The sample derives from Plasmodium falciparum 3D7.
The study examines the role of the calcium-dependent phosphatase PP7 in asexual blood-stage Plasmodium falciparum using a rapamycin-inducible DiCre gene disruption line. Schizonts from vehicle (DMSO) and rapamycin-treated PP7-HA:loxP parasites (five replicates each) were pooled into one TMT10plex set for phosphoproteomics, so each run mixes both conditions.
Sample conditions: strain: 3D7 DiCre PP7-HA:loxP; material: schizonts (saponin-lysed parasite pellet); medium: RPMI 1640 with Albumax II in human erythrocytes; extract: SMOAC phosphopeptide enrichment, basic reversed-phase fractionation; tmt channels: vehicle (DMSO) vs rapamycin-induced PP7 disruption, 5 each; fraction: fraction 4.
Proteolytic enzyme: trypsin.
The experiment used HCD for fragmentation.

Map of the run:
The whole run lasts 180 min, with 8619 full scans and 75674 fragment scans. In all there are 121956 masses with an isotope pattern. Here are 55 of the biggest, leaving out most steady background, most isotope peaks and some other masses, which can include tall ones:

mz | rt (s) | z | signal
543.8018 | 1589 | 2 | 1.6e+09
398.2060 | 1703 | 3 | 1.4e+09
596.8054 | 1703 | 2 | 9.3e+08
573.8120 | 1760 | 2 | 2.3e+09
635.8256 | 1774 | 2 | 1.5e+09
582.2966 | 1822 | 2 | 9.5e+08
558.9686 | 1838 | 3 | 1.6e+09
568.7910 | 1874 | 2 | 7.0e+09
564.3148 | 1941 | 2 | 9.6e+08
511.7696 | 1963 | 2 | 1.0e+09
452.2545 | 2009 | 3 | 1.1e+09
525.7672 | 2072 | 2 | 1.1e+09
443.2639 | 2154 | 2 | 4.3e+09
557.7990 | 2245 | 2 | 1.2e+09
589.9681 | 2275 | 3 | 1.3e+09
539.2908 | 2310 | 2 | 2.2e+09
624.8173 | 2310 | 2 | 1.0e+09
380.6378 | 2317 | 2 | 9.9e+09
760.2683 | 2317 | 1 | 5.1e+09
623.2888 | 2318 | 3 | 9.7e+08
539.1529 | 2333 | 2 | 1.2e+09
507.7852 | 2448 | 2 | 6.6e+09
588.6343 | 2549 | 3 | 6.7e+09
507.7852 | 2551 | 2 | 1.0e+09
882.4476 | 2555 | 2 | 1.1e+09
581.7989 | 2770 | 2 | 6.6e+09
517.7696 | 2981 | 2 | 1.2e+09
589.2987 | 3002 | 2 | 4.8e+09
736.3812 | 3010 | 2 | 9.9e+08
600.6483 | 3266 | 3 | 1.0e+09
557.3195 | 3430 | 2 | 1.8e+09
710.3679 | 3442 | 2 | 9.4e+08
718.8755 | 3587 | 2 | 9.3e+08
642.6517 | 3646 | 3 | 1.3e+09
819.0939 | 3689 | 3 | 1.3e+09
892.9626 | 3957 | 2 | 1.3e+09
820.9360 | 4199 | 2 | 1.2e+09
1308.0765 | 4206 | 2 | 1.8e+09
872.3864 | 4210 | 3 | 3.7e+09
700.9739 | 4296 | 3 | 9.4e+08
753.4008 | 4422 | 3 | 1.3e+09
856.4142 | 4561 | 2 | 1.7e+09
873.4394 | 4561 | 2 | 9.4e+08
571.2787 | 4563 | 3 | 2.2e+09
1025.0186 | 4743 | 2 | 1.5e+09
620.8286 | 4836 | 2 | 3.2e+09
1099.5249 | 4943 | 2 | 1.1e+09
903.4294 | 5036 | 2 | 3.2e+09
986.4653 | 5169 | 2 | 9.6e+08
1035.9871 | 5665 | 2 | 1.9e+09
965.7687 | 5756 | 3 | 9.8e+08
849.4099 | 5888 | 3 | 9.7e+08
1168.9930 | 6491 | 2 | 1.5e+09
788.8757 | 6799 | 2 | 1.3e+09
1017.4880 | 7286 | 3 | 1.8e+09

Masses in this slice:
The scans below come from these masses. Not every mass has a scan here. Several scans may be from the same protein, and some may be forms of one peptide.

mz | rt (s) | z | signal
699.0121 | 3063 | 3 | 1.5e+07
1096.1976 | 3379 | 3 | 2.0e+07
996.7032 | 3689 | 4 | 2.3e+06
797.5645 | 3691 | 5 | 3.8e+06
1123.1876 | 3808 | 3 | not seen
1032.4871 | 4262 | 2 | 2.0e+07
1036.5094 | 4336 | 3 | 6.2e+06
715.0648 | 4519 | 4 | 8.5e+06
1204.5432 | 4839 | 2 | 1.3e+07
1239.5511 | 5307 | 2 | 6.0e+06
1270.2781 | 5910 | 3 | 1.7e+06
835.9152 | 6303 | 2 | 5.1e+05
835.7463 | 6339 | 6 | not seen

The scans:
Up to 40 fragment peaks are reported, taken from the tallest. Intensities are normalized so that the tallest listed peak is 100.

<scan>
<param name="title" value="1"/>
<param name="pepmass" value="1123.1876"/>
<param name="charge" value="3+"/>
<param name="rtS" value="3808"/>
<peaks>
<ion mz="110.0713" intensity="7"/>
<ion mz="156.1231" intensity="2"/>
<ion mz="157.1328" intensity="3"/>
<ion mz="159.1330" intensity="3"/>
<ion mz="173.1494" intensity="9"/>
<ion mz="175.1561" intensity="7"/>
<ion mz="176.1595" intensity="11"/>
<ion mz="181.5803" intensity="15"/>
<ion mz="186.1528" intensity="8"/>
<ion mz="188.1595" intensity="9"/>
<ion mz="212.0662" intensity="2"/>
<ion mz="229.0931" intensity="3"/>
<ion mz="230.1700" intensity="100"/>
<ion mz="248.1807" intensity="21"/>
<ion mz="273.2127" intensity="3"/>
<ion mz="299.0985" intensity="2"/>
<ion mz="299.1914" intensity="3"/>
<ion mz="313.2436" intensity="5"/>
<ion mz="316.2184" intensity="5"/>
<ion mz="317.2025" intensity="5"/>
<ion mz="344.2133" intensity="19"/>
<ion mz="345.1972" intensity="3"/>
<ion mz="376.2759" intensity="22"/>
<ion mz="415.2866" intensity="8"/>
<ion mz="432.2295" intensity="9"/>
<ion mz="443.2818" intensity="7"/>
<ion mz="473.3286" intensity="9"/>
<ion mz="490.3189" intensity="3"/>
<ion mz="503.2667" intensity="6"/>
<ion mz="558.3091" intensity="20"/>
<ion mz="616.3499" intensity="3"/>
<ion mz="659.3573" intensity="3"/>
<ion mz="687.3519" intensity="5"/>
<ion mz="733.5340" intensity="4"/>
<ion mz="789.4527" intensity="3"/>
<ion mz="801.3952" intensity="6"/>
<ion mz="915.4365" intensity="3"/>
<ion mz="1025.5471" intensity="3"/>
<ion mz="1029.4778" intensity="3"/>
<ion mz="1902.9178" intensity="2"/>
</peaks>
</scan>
Interpretation: [+229.1629]-NVDENNNENDS[+79.9663]NLNENS[+79.9663]TNLK[+229.1629]K[+229.1629] with an M+1 precursor
Confidence: very low, 30%
Not ruled out: [+229.1629]-NVDENNNENDSNLNENS[+79.9663]T[+79.9663]NLK[+229.1629]K[+229.1629] with an M+1 precursor (very low, 25%); [+229.1629]-NVDENNNENDS[+79.9663]NLNENST[+79.9663]NLK[+229.1629]K[+229.1629] with an M+1 precursor (very low, 25%)
Same sequence; the site is what is uncertain.
Peak assignments (top candidate): 230.1700: whole tag | 316.2184: a1 | 344.2133: b1 | 376.2759: y1 | 415.2866: a2 | 443.2818: b2 | 558.3091: b3 | 659.3573: a4 | 687.3519: b4 | 733.5340: y2 | 801.3952: b5 | 915.4365: b6 | 1029.4778: b7

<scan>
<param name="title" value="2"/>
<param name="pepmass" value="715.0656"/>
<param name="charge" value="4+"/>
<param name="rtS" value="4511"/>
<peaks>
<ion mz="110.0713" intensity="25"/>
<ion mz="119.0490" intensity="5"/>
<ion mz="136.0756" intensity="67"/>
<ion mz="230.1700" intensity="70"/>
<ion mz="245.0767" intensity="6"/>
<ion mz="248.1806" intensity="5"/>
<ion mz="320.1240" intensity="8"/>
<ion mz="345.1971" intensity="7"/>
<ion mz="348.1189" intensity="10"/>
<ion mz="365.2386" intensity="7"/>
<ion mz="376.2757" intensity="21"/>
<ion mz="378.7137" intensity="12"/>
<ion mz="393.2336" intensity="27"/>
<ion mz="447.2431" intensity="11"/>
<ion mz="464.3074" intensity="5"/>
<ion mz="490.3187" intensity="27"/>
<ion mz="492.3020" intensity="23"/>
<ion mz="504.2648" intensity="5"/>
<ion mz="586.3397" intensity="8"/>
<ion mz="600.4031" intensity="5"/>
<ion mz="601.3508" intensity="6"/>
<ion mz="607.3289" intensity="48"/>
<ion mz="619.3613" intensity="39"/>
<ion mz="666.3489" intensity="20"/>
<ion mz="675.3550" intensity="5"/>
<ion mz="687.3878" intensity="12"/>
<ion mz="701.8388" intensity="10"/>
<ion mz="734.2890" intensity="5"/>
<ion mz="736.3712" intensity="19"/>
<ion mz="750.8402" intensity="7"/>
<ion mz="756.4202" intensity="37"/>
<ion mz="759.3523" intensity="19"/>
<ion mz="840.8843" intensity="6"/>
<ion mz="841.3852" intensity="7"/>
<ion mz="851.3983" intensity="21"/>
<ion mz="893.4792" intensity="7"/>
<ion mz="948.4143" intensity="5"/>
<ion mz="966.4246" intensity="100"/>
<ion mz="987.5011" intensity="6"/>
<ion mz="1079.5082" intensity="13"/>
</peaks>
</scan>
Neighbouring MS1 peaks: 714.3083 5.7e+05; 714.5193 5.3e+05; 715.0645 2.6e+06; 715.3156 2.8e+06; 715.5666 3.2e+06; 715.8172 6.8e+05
Interpretation: [+229.1629]-YVDEDDLYDS[+79.9663]YYNHHENK[+229.1629]
Confidence: high, 99%
Peak assignments: 110.0713: imm H | 136.0756: imm Y | 230.1700: whole tag | 245.0767: DE internal | 365.2386: a1 | 376.2757: y1 | 378.7137: y4^2 | 393.2336: b1 | 447.2431: y5^2 | 464.3074: a2 | 490.3187: y2 | 492.3020: b2 | 504.2648: y6^2 | 601.3508: y3-H2O | 607.3289: b3 | 619.3613: y3 | 701.8388: y9-H3PO4^2 | 736.3712: b4 | 756.4202: y4 | 759.3523: y10-H3PO4^2 | 840.8843: y11-H3PO4^2 | 841.3852: y11-H3PO4^2+i | 851.3983: b5 | 893.4792: y5 | 948.4143: b6-H2O | 966.4246: b6 | 1079.5082: b7

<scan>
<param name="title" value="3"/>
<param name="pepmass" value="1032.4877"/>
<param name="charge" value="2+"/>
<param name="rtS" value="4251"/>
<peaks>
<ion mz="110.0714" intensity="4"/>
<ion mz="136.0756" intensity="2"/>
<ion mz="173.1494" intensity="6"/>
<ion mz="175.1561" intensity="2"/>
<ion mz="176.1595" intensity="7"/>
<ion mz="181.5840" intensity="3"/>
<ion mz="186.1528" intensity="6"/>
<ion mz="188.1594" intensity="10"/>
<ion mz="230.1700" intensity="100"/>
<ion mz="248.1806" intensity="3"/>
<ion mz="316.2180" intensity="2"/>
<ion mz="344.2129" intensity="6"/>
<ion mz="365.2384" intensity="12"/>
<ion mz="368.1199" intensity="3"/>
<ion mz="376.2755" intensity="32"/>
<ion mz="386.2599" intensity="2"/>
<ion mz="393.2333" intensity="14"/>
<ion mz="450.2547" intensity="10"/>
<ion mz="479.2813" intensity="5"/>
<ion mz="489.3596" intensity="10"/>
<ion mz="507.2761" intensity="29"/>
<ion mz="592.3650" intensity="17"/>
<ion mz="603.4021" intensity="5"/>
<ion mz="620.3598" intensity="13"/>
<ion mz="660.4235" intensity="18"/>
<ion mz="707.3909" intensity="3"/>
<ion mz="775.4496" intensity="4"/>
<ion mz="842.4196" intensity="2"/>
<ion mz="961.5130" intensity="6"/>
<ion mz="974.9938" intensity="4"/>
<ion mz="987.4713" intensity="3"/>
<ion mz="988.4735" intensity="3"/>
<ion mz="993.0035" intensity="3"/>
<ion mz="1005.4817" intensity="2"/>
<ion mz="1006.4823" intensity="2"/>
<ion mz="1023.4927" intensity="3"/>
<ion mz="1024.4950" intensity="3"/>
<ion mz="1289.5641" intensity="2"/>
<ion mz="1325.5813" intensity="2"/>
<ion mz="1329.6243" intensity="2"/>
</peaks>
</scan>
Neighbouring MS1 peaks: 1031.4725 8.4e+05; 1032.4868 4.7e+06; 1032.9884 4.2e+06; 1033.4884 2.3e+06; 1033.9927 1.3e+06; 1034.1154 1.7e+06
Interpretation: [+229.1629]-YGGISS[+79.9663]NDGEDGNIK[+229.1629]
Confidence: fairly high, 95%
Peak assignments: 136.0756: imm Y | 230.1700: whole tag | 365.2384: a1 | 368.1199: ISS[+79.9663] internal | 376.2755: y1 | 393.2333: b1 | 450.2547: b2 | 479.2813: a3 | 489.3596: y2 | 507.2761: b3 | 592.3650: a4 | 603.4021: y3 | 620.3598: b4 | 660.4235: y4 | 707.3909: b5 | 775.4496: y5 | 961.5130: y7 | 1005.4817: b8-H3PO4 | 1006.4823: b8-H3PO4+i

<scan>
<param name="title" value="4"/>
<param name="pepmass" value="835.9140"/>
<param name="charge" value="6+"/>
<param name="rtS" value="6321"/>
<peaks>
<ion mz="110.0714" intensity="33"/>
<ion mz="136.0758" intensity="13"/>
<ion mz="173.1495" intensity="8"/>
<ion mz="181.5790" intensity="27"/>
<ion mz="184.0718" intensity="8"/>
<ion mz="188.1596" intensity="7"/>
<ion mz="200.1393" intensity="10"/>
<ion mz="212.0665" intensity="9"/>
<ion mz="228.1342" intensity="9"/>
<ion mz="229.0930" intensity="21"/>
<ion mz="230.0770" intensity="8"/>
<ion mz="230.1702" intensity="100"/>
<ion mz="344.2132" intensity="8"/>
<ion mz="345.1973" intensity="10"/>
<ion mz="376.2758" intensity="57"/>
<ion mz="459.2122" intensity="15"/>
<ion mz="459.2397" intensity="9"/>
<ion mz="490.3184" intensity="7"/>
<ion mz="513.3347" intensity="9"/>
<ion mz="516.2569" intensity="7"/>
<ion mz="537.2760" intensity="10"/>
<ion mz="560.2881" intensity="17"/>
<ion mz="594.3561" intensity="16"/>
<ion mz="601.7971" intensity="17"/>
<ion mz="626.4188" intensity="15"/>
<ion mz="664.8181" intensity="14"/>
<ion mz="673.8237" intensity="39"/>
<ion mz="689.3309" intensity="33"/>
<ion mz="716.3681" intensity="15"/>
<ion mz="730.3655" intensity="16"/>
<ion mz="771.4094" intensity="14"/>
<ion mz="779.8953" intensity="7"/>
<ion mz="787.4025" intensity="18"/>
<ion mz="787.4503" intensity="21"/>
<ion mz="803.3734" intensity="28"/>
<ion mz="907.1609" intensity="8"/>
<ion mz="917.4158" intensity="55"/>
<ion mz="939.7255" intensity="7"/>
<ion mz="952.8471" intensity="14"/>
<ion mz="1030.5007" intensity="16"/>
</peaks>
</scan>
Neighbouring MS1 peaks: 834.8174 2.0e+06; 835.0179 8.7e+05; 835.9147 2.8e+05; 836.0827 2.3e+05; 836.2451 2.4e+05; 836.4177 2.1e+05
Interpretation: [+229.1629]-DNTENNIINNIDDDNIHNNYTNEEISK[+229.1629]K[+229.1629]ES[+79.9663]DLHK[+229.1629] with an M+1 precursor
Confidence: very low, 20%
Not ruled out: [+229.1629]-DNTENNIINNIDDDNIHNNYTNEEIS[+79.9663]K[+229.1629]K[+229.1629]ESDLHK[+229.1629] with an M+1 precursor (very low, 15%); [+229.1629]-DNTENNIINNIDDDNIHNNYT[+79.9663]NEEISK[+229.1629]K[+229.1629]ESDLHK[+229.1629] with an M+1 precursor (very low, 10%); [+229.1629]-DNTENNIINNIDDDNIHNNY[+79.9663]TNEEISK[+229.1629]K[+229.1629]ESDLHK[+229.1629] with an M+1 precursor (very low, 10%)
Same sequence; the site is what is uncertain.
Peak assignments (top candidate): 110.0714: imm H | 136.0758: imm Y | 230.1702: whole tag | 345.1973: b1 | 376.2758: y1 | 459.2122: EEIS internal | 459.2397: b2 | 513.3347: y2 | 560.2881: b3 | 626.4188: y3 | 689.3309: b4 | 803.3734: b5 | 917.4158: b6 | 1030.5007: b7

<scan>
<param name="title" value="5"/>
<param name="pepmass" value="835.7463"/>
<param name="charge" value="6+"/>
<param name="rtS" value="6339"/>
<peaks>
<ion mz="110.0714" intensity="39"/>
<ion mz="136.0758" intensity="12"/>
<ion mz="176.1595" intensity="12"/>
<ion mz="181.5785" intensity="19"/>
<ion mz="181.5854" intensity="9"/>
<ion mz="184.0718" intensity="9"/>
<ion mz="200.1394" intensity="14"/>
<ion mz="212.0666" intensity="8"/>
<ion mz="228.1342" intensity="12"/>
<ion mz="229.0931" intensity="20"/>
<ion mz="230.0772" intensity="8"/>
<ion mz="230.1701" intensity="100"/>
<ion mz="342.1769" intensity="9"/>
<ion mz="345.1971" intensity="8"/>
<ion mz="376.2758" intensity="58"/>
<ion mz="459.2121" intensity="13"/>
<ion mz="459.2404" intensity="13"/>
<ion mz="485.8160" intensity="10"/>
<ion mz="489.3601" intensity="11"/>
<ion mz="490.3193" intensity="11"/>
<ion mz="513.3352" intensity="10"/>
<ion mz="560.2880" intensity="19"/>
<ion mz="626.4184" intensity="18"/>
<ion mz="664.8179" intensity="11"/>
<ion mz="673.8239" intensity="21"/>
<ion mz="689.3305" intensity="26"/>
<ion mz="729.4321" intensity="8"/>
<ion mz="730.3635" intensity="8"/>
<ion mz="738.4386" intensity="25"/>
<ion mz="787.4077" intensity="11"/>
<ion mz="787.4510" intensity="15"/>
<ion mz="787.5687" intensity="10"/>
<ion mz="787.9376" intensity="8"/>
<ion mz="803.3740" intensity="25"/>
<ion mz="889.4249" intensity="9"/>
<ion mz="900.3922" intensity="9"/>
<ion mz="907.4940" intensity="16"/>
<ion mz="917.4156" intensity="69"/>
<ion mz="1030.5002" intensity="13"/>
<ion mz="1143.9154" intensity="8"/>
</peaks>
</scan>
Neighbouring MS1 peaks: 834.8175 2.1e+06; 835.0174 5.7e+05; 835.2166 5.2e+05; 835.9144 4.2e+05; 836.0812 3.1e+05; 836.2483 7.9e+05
Interpretation: [+229.1629]-DNTENNIINNIDDDNIHNNYTNEEISK[+229.1629]K[+229.1629]ES[+79.9663]DLHK[+229.1629]
Confidence: very low, 30%
Not ruled out: [+229.1629]-DNTENNIINNIDDDNIHNNYTNEEIS[+79.9663]K[+229.1629]K[+229.1629]ESDLHK[+229.1629] (very low, 25%); [+229.1629]-DNTENNIINNIDDDNIHNNYT[+79.9663]NEEISK[+229.1629]K[+229.1629]ESDLHK[+229.1629] (very low, 15%); [+229.1629]-DNTENNIINNIDDDNIHNNY[+79.9663]TNEEISK[+229.1629]K[+229.1629]ESDLHK[+229.1629] (very low, 15%)
Same sequence; the site is what is uncertain.
Peak assignments (top candidate): 110.0714: imm H | 136.0758: imm Y | 200.1394: NI-CO internal | 228.1342: NI internal | 229.0931: NN internal | 230.0772: DN internal | 230.1701: whole tag | 342.1769: NNI internal | 345.1971: b1 | 376.2758: y1 | 459.2121: EEIS internal | 459.2404: b2 | 513.3352: y2 | 560.2880: b3 | 626.4184: y3 | 689.3305: b4 | 803.3740: b5 | 889.4249: a6 | 900.3922: b6-NH3 | 917.4156: b6 | 1030.5002: b7

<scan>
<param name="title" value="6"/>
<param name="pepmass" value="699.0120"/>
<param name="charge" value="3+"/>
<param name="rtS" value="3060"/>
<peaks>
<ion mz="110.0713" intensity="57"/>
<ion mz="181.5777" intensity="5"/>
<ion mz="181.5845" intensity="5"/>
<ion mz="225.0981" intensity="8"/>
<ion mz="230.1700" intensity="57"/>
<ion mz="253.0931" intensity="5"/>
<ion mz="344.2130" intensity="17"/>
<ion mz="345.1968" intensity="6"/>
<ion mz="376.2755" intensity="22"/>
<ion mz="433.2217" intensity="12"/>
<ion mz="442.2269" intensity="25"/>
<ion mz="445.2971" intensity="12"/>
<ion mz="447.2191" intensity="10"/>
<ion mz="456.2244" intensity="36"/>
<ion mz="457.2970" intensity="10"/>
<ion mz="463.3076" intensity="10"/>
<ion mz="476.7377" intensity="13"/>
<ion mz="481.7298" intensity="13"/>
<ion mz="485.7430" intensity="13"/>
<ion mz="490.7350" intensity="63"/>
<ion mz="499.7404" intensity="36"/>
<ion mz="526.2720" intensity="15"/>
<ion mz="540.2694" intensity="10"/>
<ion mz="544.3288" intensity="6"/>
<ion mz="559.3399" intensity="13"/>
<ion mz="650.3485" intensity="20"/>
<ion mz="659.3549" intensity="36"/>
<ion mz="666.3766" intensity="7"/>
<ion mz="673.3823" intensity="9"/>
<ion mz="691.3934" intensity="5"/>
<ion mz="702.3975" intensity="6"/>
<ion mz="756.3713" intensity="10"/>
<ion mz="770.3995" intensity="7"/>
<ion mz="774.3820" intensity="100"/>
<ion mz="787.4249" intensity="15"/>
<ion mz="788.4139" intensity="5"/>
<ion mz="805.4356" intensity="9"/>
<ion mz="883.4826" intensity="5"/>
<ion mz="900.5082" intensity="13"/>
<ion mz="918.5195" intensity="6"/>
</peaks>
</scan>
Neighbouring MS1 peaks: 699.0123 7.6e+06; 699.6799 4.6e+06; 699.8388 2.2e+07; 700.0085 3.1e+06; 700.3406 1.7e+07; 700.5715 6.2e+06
Interpretation: [+229.1629]-NISDDHS[+79.9663]VLNNNSK[+229.1629]
Confidence: high, 99%
Peak assignments: 110.0713: imm H | 225.0981: DH-CO internal | 230.1700: whole tag | 253.0931: DH internal | 344.2130: b1 | 376.2755: y1 | 445.2971: y2-H2O | 447.2191: b6-H2O^2 | 456.2244: b6^2 | 457.2970: b2 | 463.3076: y2 | 490.7350: b7-H3PO4^2 | 540.2694: b8-H3PO4^2 | 544.3288: b3 | 559.3399: y3-H2O | 659.3549: b4 | 673.3823: y4-H2O | 691.3934: y4 | 756.3713: b5-H2O | 774.3820: b5 | 787.4249: y5-H2O | 788.4139: y5-NH3 | 805.4356: y5 | 900.5082: y6-H2O | 918.5195: y6

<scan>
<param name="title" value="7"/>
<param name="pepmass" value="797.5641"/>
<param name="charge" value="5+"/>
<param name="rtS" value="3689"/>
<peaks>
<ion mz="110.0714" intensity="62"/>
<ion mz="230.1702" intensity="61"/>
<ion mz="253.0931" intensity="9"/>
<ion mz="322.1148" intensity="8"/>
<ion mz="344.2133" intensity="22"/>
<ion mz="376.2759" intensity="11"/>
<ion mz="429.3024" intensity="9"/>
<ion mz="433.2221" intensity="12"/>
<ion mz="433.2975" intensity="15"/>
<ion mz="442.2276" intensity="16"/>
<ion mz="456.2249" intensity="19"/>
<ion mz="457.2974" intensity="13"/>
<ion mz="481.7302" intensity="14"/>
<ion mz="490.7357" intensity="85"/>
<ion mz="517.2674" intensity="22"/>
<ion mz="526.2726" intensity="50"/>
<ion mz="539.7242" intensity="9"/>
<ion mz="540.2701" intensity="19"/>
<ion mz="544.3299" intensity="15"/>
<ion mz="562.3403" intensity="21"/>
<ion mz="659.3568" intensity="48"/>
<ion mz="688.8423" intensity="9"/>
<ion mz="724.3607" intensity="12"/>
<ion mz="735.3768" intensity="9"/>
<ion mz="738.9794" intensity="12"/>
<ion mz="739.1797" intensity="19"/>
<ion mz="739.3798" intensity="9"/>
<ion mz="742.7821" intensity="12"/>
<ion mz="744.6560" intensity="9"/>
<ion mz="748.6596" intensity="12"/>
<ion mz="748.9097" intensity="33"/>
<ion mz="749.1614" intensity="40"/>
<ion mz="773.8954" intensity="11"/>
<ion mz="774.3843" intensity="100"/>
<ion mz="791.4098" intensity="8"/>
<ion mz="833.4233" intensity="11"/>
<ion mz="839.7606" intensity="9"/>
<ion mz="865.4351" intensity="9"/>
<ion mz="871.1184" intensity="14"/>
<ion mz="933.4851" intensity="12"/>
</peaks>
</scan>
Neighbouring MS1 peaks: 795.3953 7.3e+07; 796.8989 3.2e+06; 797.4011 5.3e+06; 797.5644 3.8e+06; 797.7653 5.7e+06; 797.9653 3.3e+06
Relative to scan 6, this peptide measures about 1888.77 Da heavier. The peaks in common include scan 6's b1, b2, b3, b4, b5, b6^2 and y1.
Interpretation: [+229.1629]-NISDDHS[+79.9663]VLNNNS[+79.9663]K[+229.1629]NS[+79.9663]VAHYERNDEGK[+229.1629]
Confidence: high, 98%
Peak assignments: 110.0714: imm H | 230.1702: whole tag | 253.0931: DH internal | 344.2133: b1 | 376.2759: y1 | 429.3024: a2 | 433.2975: y2 | 456.2249: b6^2 | 457.2974: b2 | 490.7357: b7-H3PO4^2 | 539.7242: b7^2 | 540.2701: b8-H3PO4^2 | 544.3299: b3 | 562.3403: y3 | 659.3568: b4 | 688.8423: y9^2 | 724.3607: y10^2 | 773.8954: y11^2 | 774.3843: b5 | 791.4098: y5 | 865.4351: y13-H3PO4^2

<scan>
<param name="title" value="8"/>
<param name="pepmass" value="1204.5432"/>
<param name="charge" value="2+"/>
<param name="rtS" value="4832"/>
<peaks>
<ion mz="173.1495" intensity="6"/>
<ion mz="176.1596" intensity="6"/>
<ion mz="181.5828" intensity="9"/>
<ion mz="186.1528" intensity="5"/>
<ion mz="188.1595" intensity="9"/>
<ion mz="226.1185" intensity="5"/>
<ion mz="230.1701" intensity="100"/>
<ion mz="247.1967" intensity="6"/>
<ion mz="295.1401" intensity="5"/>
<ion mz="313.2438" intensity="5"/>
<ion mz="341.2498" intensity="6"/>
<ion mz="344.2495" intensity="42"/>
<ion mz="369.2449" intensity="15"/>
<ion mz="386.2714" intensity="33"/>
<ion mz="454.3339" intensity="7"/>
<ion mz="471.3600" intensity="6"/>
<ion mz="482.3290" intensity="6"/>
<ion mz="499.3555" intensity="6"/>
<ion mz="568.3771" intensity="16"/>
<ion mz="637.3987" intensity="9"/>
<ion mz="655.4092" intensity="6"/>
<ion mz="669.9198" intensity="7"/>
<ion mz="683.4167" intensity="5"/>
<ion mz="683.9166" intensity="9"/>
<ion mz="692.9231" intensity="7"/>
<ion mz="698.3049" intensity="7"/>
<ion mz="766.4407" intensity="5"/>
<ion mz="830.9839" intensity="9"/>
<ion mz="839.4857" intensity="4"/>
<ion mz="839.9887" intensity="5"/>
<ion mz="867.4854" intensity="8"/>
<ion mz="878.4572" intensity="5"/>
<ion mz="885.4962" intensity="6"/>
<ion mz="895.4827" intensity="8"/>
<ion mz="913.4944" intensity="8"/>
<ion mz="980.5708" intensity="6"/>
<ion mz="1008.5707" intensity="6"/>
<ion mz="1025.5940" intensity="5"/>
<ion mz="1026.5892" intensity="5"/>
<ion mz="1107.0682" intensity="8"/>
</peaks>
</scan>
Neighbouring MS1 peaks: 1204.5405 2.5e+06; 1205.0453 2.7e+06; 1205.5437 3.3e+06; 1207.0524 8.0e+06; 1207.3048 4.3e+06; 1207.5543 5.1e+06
Interpretation: [+229.1629]-RLQEEQNEEC[+57.0215]DEY[+79.9663]K[+229.1629]
Confidence: low, 40%
Peak assignments: 230.1701: whole tag | 386.2714: b1 | 471.3600: a2 | 482.3290: b2-NH3 | 499.3555: b2 | 867.4854: b5-H2O | 885.4962: b5

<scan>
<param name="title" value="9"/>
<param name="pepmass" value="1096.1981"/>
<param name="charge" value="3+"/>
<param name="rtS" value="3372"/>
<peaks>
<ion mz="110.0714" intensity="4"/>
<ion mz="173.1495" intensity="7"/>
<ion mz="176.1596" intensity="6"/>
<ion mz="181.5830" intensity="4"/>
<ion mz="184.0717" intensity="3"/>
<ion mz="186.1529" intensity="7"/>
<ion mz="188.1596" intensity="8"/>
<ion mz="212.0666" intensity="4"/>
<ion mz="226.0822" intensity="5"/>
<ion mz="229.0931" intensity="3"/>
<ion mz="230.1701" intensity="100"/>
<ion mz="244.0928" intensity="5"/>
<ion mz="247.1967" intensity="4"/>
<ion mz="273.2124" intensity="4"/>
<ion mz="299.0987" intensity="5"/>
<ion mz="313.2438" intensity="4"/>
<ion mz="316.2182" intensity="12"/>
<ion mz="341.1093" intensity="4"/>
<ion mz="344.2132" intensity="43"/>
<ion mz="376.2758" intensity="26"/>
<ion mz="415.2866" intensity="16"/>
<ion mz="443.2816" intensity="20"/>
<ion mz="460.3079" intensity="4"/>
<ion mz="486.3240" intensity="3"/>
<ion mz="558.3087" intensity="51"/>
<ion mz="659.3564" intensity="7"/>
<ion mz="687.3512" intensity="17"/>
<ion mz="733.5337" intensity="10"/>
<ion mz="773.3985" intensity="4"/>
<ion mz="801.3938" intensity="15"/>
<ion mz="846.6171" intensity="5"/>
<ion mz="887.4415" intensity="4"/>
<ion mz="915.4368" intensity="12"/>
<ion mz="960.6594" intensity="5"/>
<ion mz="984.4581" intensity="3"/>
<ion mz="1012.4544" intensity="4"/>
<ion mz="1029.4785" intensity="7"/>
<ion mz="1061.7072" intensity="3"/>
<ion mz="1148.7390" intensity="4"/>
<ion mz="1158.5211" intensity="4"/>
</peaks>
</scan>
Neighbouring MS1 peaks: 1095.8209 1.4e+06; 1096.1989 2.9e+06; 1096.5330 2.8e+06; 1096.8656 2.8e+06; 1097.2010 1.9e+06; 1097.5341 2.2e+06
Interpretation: [+229.1629]-NVDENNNENDS[+79.9663]NLNENSTNLK[+229.1629]K[+229.1629]
Confidence: fairly high, 95%
Peak assignments: 226.0822: EN-H2O internal | 229.0931: NN internal | 230.1701: whole tag | 244.0928: EN internal | 316.2182: a1 | 344.2132: b1 | 376.2758: y1 | 415.2866: a2 | 443.2816: b2 | 558.3087: b3 | 659.3564: a4 | 687.3512: b4 | 733.5337: y2 | 773.3985: a5 | 801.3938: b5 | 846.6171: y3 | 887.4415: a6 | 915.4368: b6 | 960.6594: y4 | 1012.4544: b7-NH3 | 1029.4785: b7 | 1061.7072: y5 | 1148.7390: y6 | 1158.5211: b8

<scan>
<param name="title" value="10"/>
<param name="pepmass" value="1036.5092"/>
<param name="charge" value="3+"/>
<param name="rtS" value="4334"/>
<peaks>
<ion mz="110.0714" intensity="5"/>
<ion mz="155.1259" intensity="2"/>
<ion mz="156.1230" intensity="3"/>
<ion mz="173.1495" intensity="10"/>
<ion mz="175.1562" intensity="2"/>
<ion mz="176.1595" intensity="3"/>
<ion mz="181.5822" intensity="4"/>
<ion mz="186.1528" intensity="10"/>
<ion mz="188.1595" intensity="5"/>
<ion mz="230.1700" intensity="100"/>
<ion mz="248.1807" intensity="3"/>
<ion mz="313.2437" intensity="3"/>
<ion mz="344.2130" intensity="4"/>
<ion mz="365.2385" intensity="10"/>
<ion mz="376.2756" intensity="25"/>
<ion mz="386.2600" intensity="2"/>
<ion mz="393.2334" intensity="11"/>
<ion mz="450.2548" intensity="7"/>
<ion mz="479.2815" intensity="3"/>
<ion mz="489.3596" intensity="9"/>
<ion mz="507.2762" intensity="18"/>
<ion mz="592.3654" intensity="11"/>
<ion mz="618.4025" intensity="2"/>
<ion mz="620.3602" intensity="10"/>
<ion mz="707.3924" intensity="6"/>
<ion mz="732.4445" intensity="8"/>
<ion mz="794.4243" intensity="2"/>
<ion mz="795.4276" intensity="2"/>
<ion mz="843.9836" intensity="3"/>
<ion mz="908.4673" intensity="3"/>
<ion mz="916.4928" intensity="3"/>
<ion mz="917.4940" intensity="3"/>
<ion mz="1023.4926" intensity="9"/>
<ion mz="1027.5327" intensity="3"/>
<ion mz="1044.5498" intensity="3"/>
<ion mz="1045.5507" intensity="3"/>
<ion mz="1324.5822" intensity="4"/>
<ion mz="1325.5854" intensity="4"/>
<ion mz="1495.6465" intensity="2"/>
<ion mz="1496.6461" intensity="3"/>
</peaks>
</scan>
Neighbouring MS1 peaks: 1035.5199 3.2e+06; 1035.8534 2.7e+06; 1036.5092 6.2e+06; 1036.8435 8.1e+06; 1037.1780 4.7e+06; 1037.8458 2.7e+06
Against scan 3, the neutral mass is about 1043.54 Da heavier. The peaks in common include scan 3's b1, b2, b3, b4, b5, y1 and y2.
Interpretation: [+229.1629]-YGGISSNDGEDGNIK[+229.1629]QS[+79.9663]DNEIK[+229.1629]
Confidence: high, 99%
Peak assignments: 230.1700: whole tag | 365.2385: a1 | 376.2756: y1 | 393.2334: b1 | 450.2548: b2 | 479.2815: a3 | 489.3596: y2 | 507.2762: b3 | 592.3654: a4 | 618.4025: y3 | 620.3602: b4 | 707.3924: b5 | 732.4445: y4 | 794.4243: b6 | 908.4673: b7 | 916.4928: y6-H3PO4 | 917.4940: y6-H3PO4+i | 1023.4926: b8 | 1044.5498: y7-H3PO4 | 1045.5507: y7-H3PO4+i | 1324.5822: b11 | 1325.5854: b11+i | 1495.6465: b13 | 1496.6461: b13+i

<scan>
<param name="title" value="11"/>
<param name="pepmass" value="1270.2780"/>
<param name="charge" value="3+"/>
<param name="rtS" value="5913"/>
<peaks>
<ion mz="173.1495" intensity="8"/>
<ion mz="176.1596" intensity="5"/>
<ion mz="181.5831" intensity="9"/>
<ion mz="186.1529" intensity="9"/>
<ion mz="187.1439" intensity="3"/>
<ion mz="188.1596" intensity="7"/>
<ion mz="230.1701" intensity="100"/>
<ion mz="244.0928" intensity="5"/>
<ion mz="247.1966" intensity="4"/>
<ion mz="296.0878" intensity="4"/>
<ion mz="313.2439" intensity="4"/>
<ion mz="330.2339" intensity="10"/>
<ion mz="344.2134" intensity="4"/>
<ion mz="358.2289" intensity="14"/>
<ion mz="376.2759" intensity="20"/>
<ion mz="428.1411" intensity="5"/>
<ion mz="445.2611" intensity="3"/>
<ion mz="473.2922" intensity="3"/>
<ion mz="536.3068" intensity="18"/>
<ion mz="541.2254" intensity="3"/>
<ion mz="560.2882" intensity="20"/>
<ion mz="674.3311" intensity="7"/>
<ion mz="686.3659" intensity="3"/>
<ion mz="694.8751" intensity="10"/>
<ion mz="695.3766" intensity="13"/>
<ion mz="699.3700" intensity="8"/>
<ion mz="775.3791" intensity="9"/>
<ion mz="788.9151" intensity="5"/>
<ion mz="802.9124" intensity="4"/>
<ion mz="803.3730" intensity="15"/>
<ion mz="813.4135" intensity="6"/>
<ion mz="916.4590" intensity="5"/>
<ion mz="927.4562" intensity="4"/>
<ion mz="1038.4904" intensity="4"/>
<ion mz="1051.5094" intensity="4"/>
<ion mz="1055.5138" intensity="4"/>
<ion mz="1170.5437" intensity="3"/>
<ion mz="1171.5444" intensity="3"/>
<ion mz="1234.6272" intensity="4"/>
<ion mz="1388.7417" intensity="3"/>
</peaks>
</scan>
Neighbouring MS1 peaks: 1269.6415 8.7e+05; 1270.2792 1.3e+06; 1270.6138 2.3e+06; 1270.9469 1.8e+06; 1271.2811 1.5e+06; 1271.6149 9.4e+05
Interpretation: [+229.1629]-QSDNEIK[+229.1629]DSEPSS[+79.9663]ENLLTLDQNNYC[+57.0215]K[+229.1629]
Confidence: very low, 35%
Not ruled out: [+229.1629]-QSDNEIK[+229.1629]DSEPSSENLLT[+79.9663]LDQNNYC[+57.0215]K[+229.1629] (very low, 30%); [+229.1629]-QSDNEIK[+229.1629]DSEPS[+79.9663]SENLLTLDQNNYC[+57.0215]K[+229.1629] (very low, 30%)
Same sequence; the site is what is uncertain.
Peak assignments (top candidate): 230.1701: whole tag | 244.0928: NE internal | 330.2339: a1 | 358.2289: b1 | 376.2759: y1 | 445.2611: b2 | 473.2922: K[+229.1629]D internal | 536.3068: y2 | 560.2882: b3 | 674.3311: b4 | 686.3659: b8-NH3^2 | 694.8751: b8^2 | 695.3766: b8^2+i | 699.3700: y3 | 775.3791: a5 | 802.9124: b10^2 | 803.3730: b5 | 813.4135: y4 | 916.4590: b6 | 927.4562: y5 | 1038.4904: y6-NH3 | 1055.5138: y6 | 1170.5437: y7 | 1171.5444: y7+i | 1388.7417: b8

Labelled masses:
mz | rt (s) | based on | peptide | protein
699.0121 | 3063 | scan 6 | [+229.1629]-NISDDHS[+79.9663]VLNNNSK[+229.1629] | Protein transport protein SEC7, putative (Q8IL42)
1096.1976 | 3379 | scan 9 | [+229.1629]-NVDENNNENDS[+79.9663]NLNENSTNLK[+229.1629]K[+229.1629] | Protein transport protein SEC7, putative (Q8IL42)
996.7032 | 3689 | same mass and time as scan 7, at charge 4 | [+229.1629]-NISDDHS[+79.9663]VLNNNS[+79.9663]K[+229.1629]NS[+79.9663]VAHYERNDEGK[+229.1629] | Protein transport protein SEC7, putative (Q8IL42)
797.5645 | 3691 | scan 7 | [+229.1629]-NISDDHS[+79.9663]VLNNNS[+79.9663]K[+229.1629]NS[+79.9663]VAHYERNDEGK[+229.1629] | Protein transport protein SEC7, putative (Q8IL42)
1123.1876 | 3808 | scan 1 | [+229.1629]-NVDENNNENDS[+79.9663]NLNENS[+79.9663]TNLK[+229.1629]K[+229.1629] with an M+1 precursor (site uncertain) | Protein transport protein SEC7, putative (Q8IL42)
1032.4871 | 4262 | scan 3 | [+229.1629]-YGGISS[+79.9663]NDGEDGNIK[+229.1629] | Protein transport protein SEC7, putative (Q8IL42)
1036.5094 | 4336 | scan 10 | [+229.1629]-YGGISSNDGEDGNIK[+229.1629]QS[+79.9663]DNEIK[+229.1629] | Protein transport protein SEC7, putative (Q8IL42)
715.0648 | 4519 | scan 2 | [+229.1629]-YVDEDDLYDS[+79.9663]YYNHHENK[+229.1629] | Protein transport protein SEC7, putative (Q8IL42)
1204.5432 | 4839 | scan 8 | [+229.1629]-RLQEEQNEEC[+57.0215]DEY[+79.9663]K[+229.1629] (only a guess) | Protein transport protein SEC7, putative (Q8IL42), if the peptide is right
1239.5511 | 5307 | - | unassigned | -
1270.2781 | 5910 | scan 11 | [+229.1629]-QSDNEIK[+229.1629]DSEPSS[+79.9663]ENLLTLDQNNYC[+57.0215]K[+229.1629] (site uncertain) | Protein transport protein SEC7, putative (Q8IL42)
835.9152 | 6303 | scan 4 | [+229.1629]-DNTENNIINNIDDDNIHNNYTNEEISK[+229.1629]K[+229.1629]ES[+79.9663]DLHK[+229.1629] with an M+1 precursor (only a guess) | Protein transport protein SEC7, putative (Q8IL42), if the peptide is right
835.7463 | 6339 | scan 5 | [+229.1629]-DNTENNIINNIDDDNIHNNYTNEEISK[+229.1629]K[+229.1629]ES[+79.9663]DLHK[+229.1629] (site uncertain) | Protein transport protein SEC7, putative (Q8IL42)

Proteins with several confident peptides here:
- Scans 1, 2, 3, 5, 6, 7, 9, 10 and 11: 8 peptides of Protein transport protein SEC7, putative (PF3D7_1442900, Q8IL42). These scans cover residues 1123-1149, 1155-1188, 1380-1401, 2205-2222 and 2832-2872 of its 3384 residues. Scans 4 and 8 may belong here too.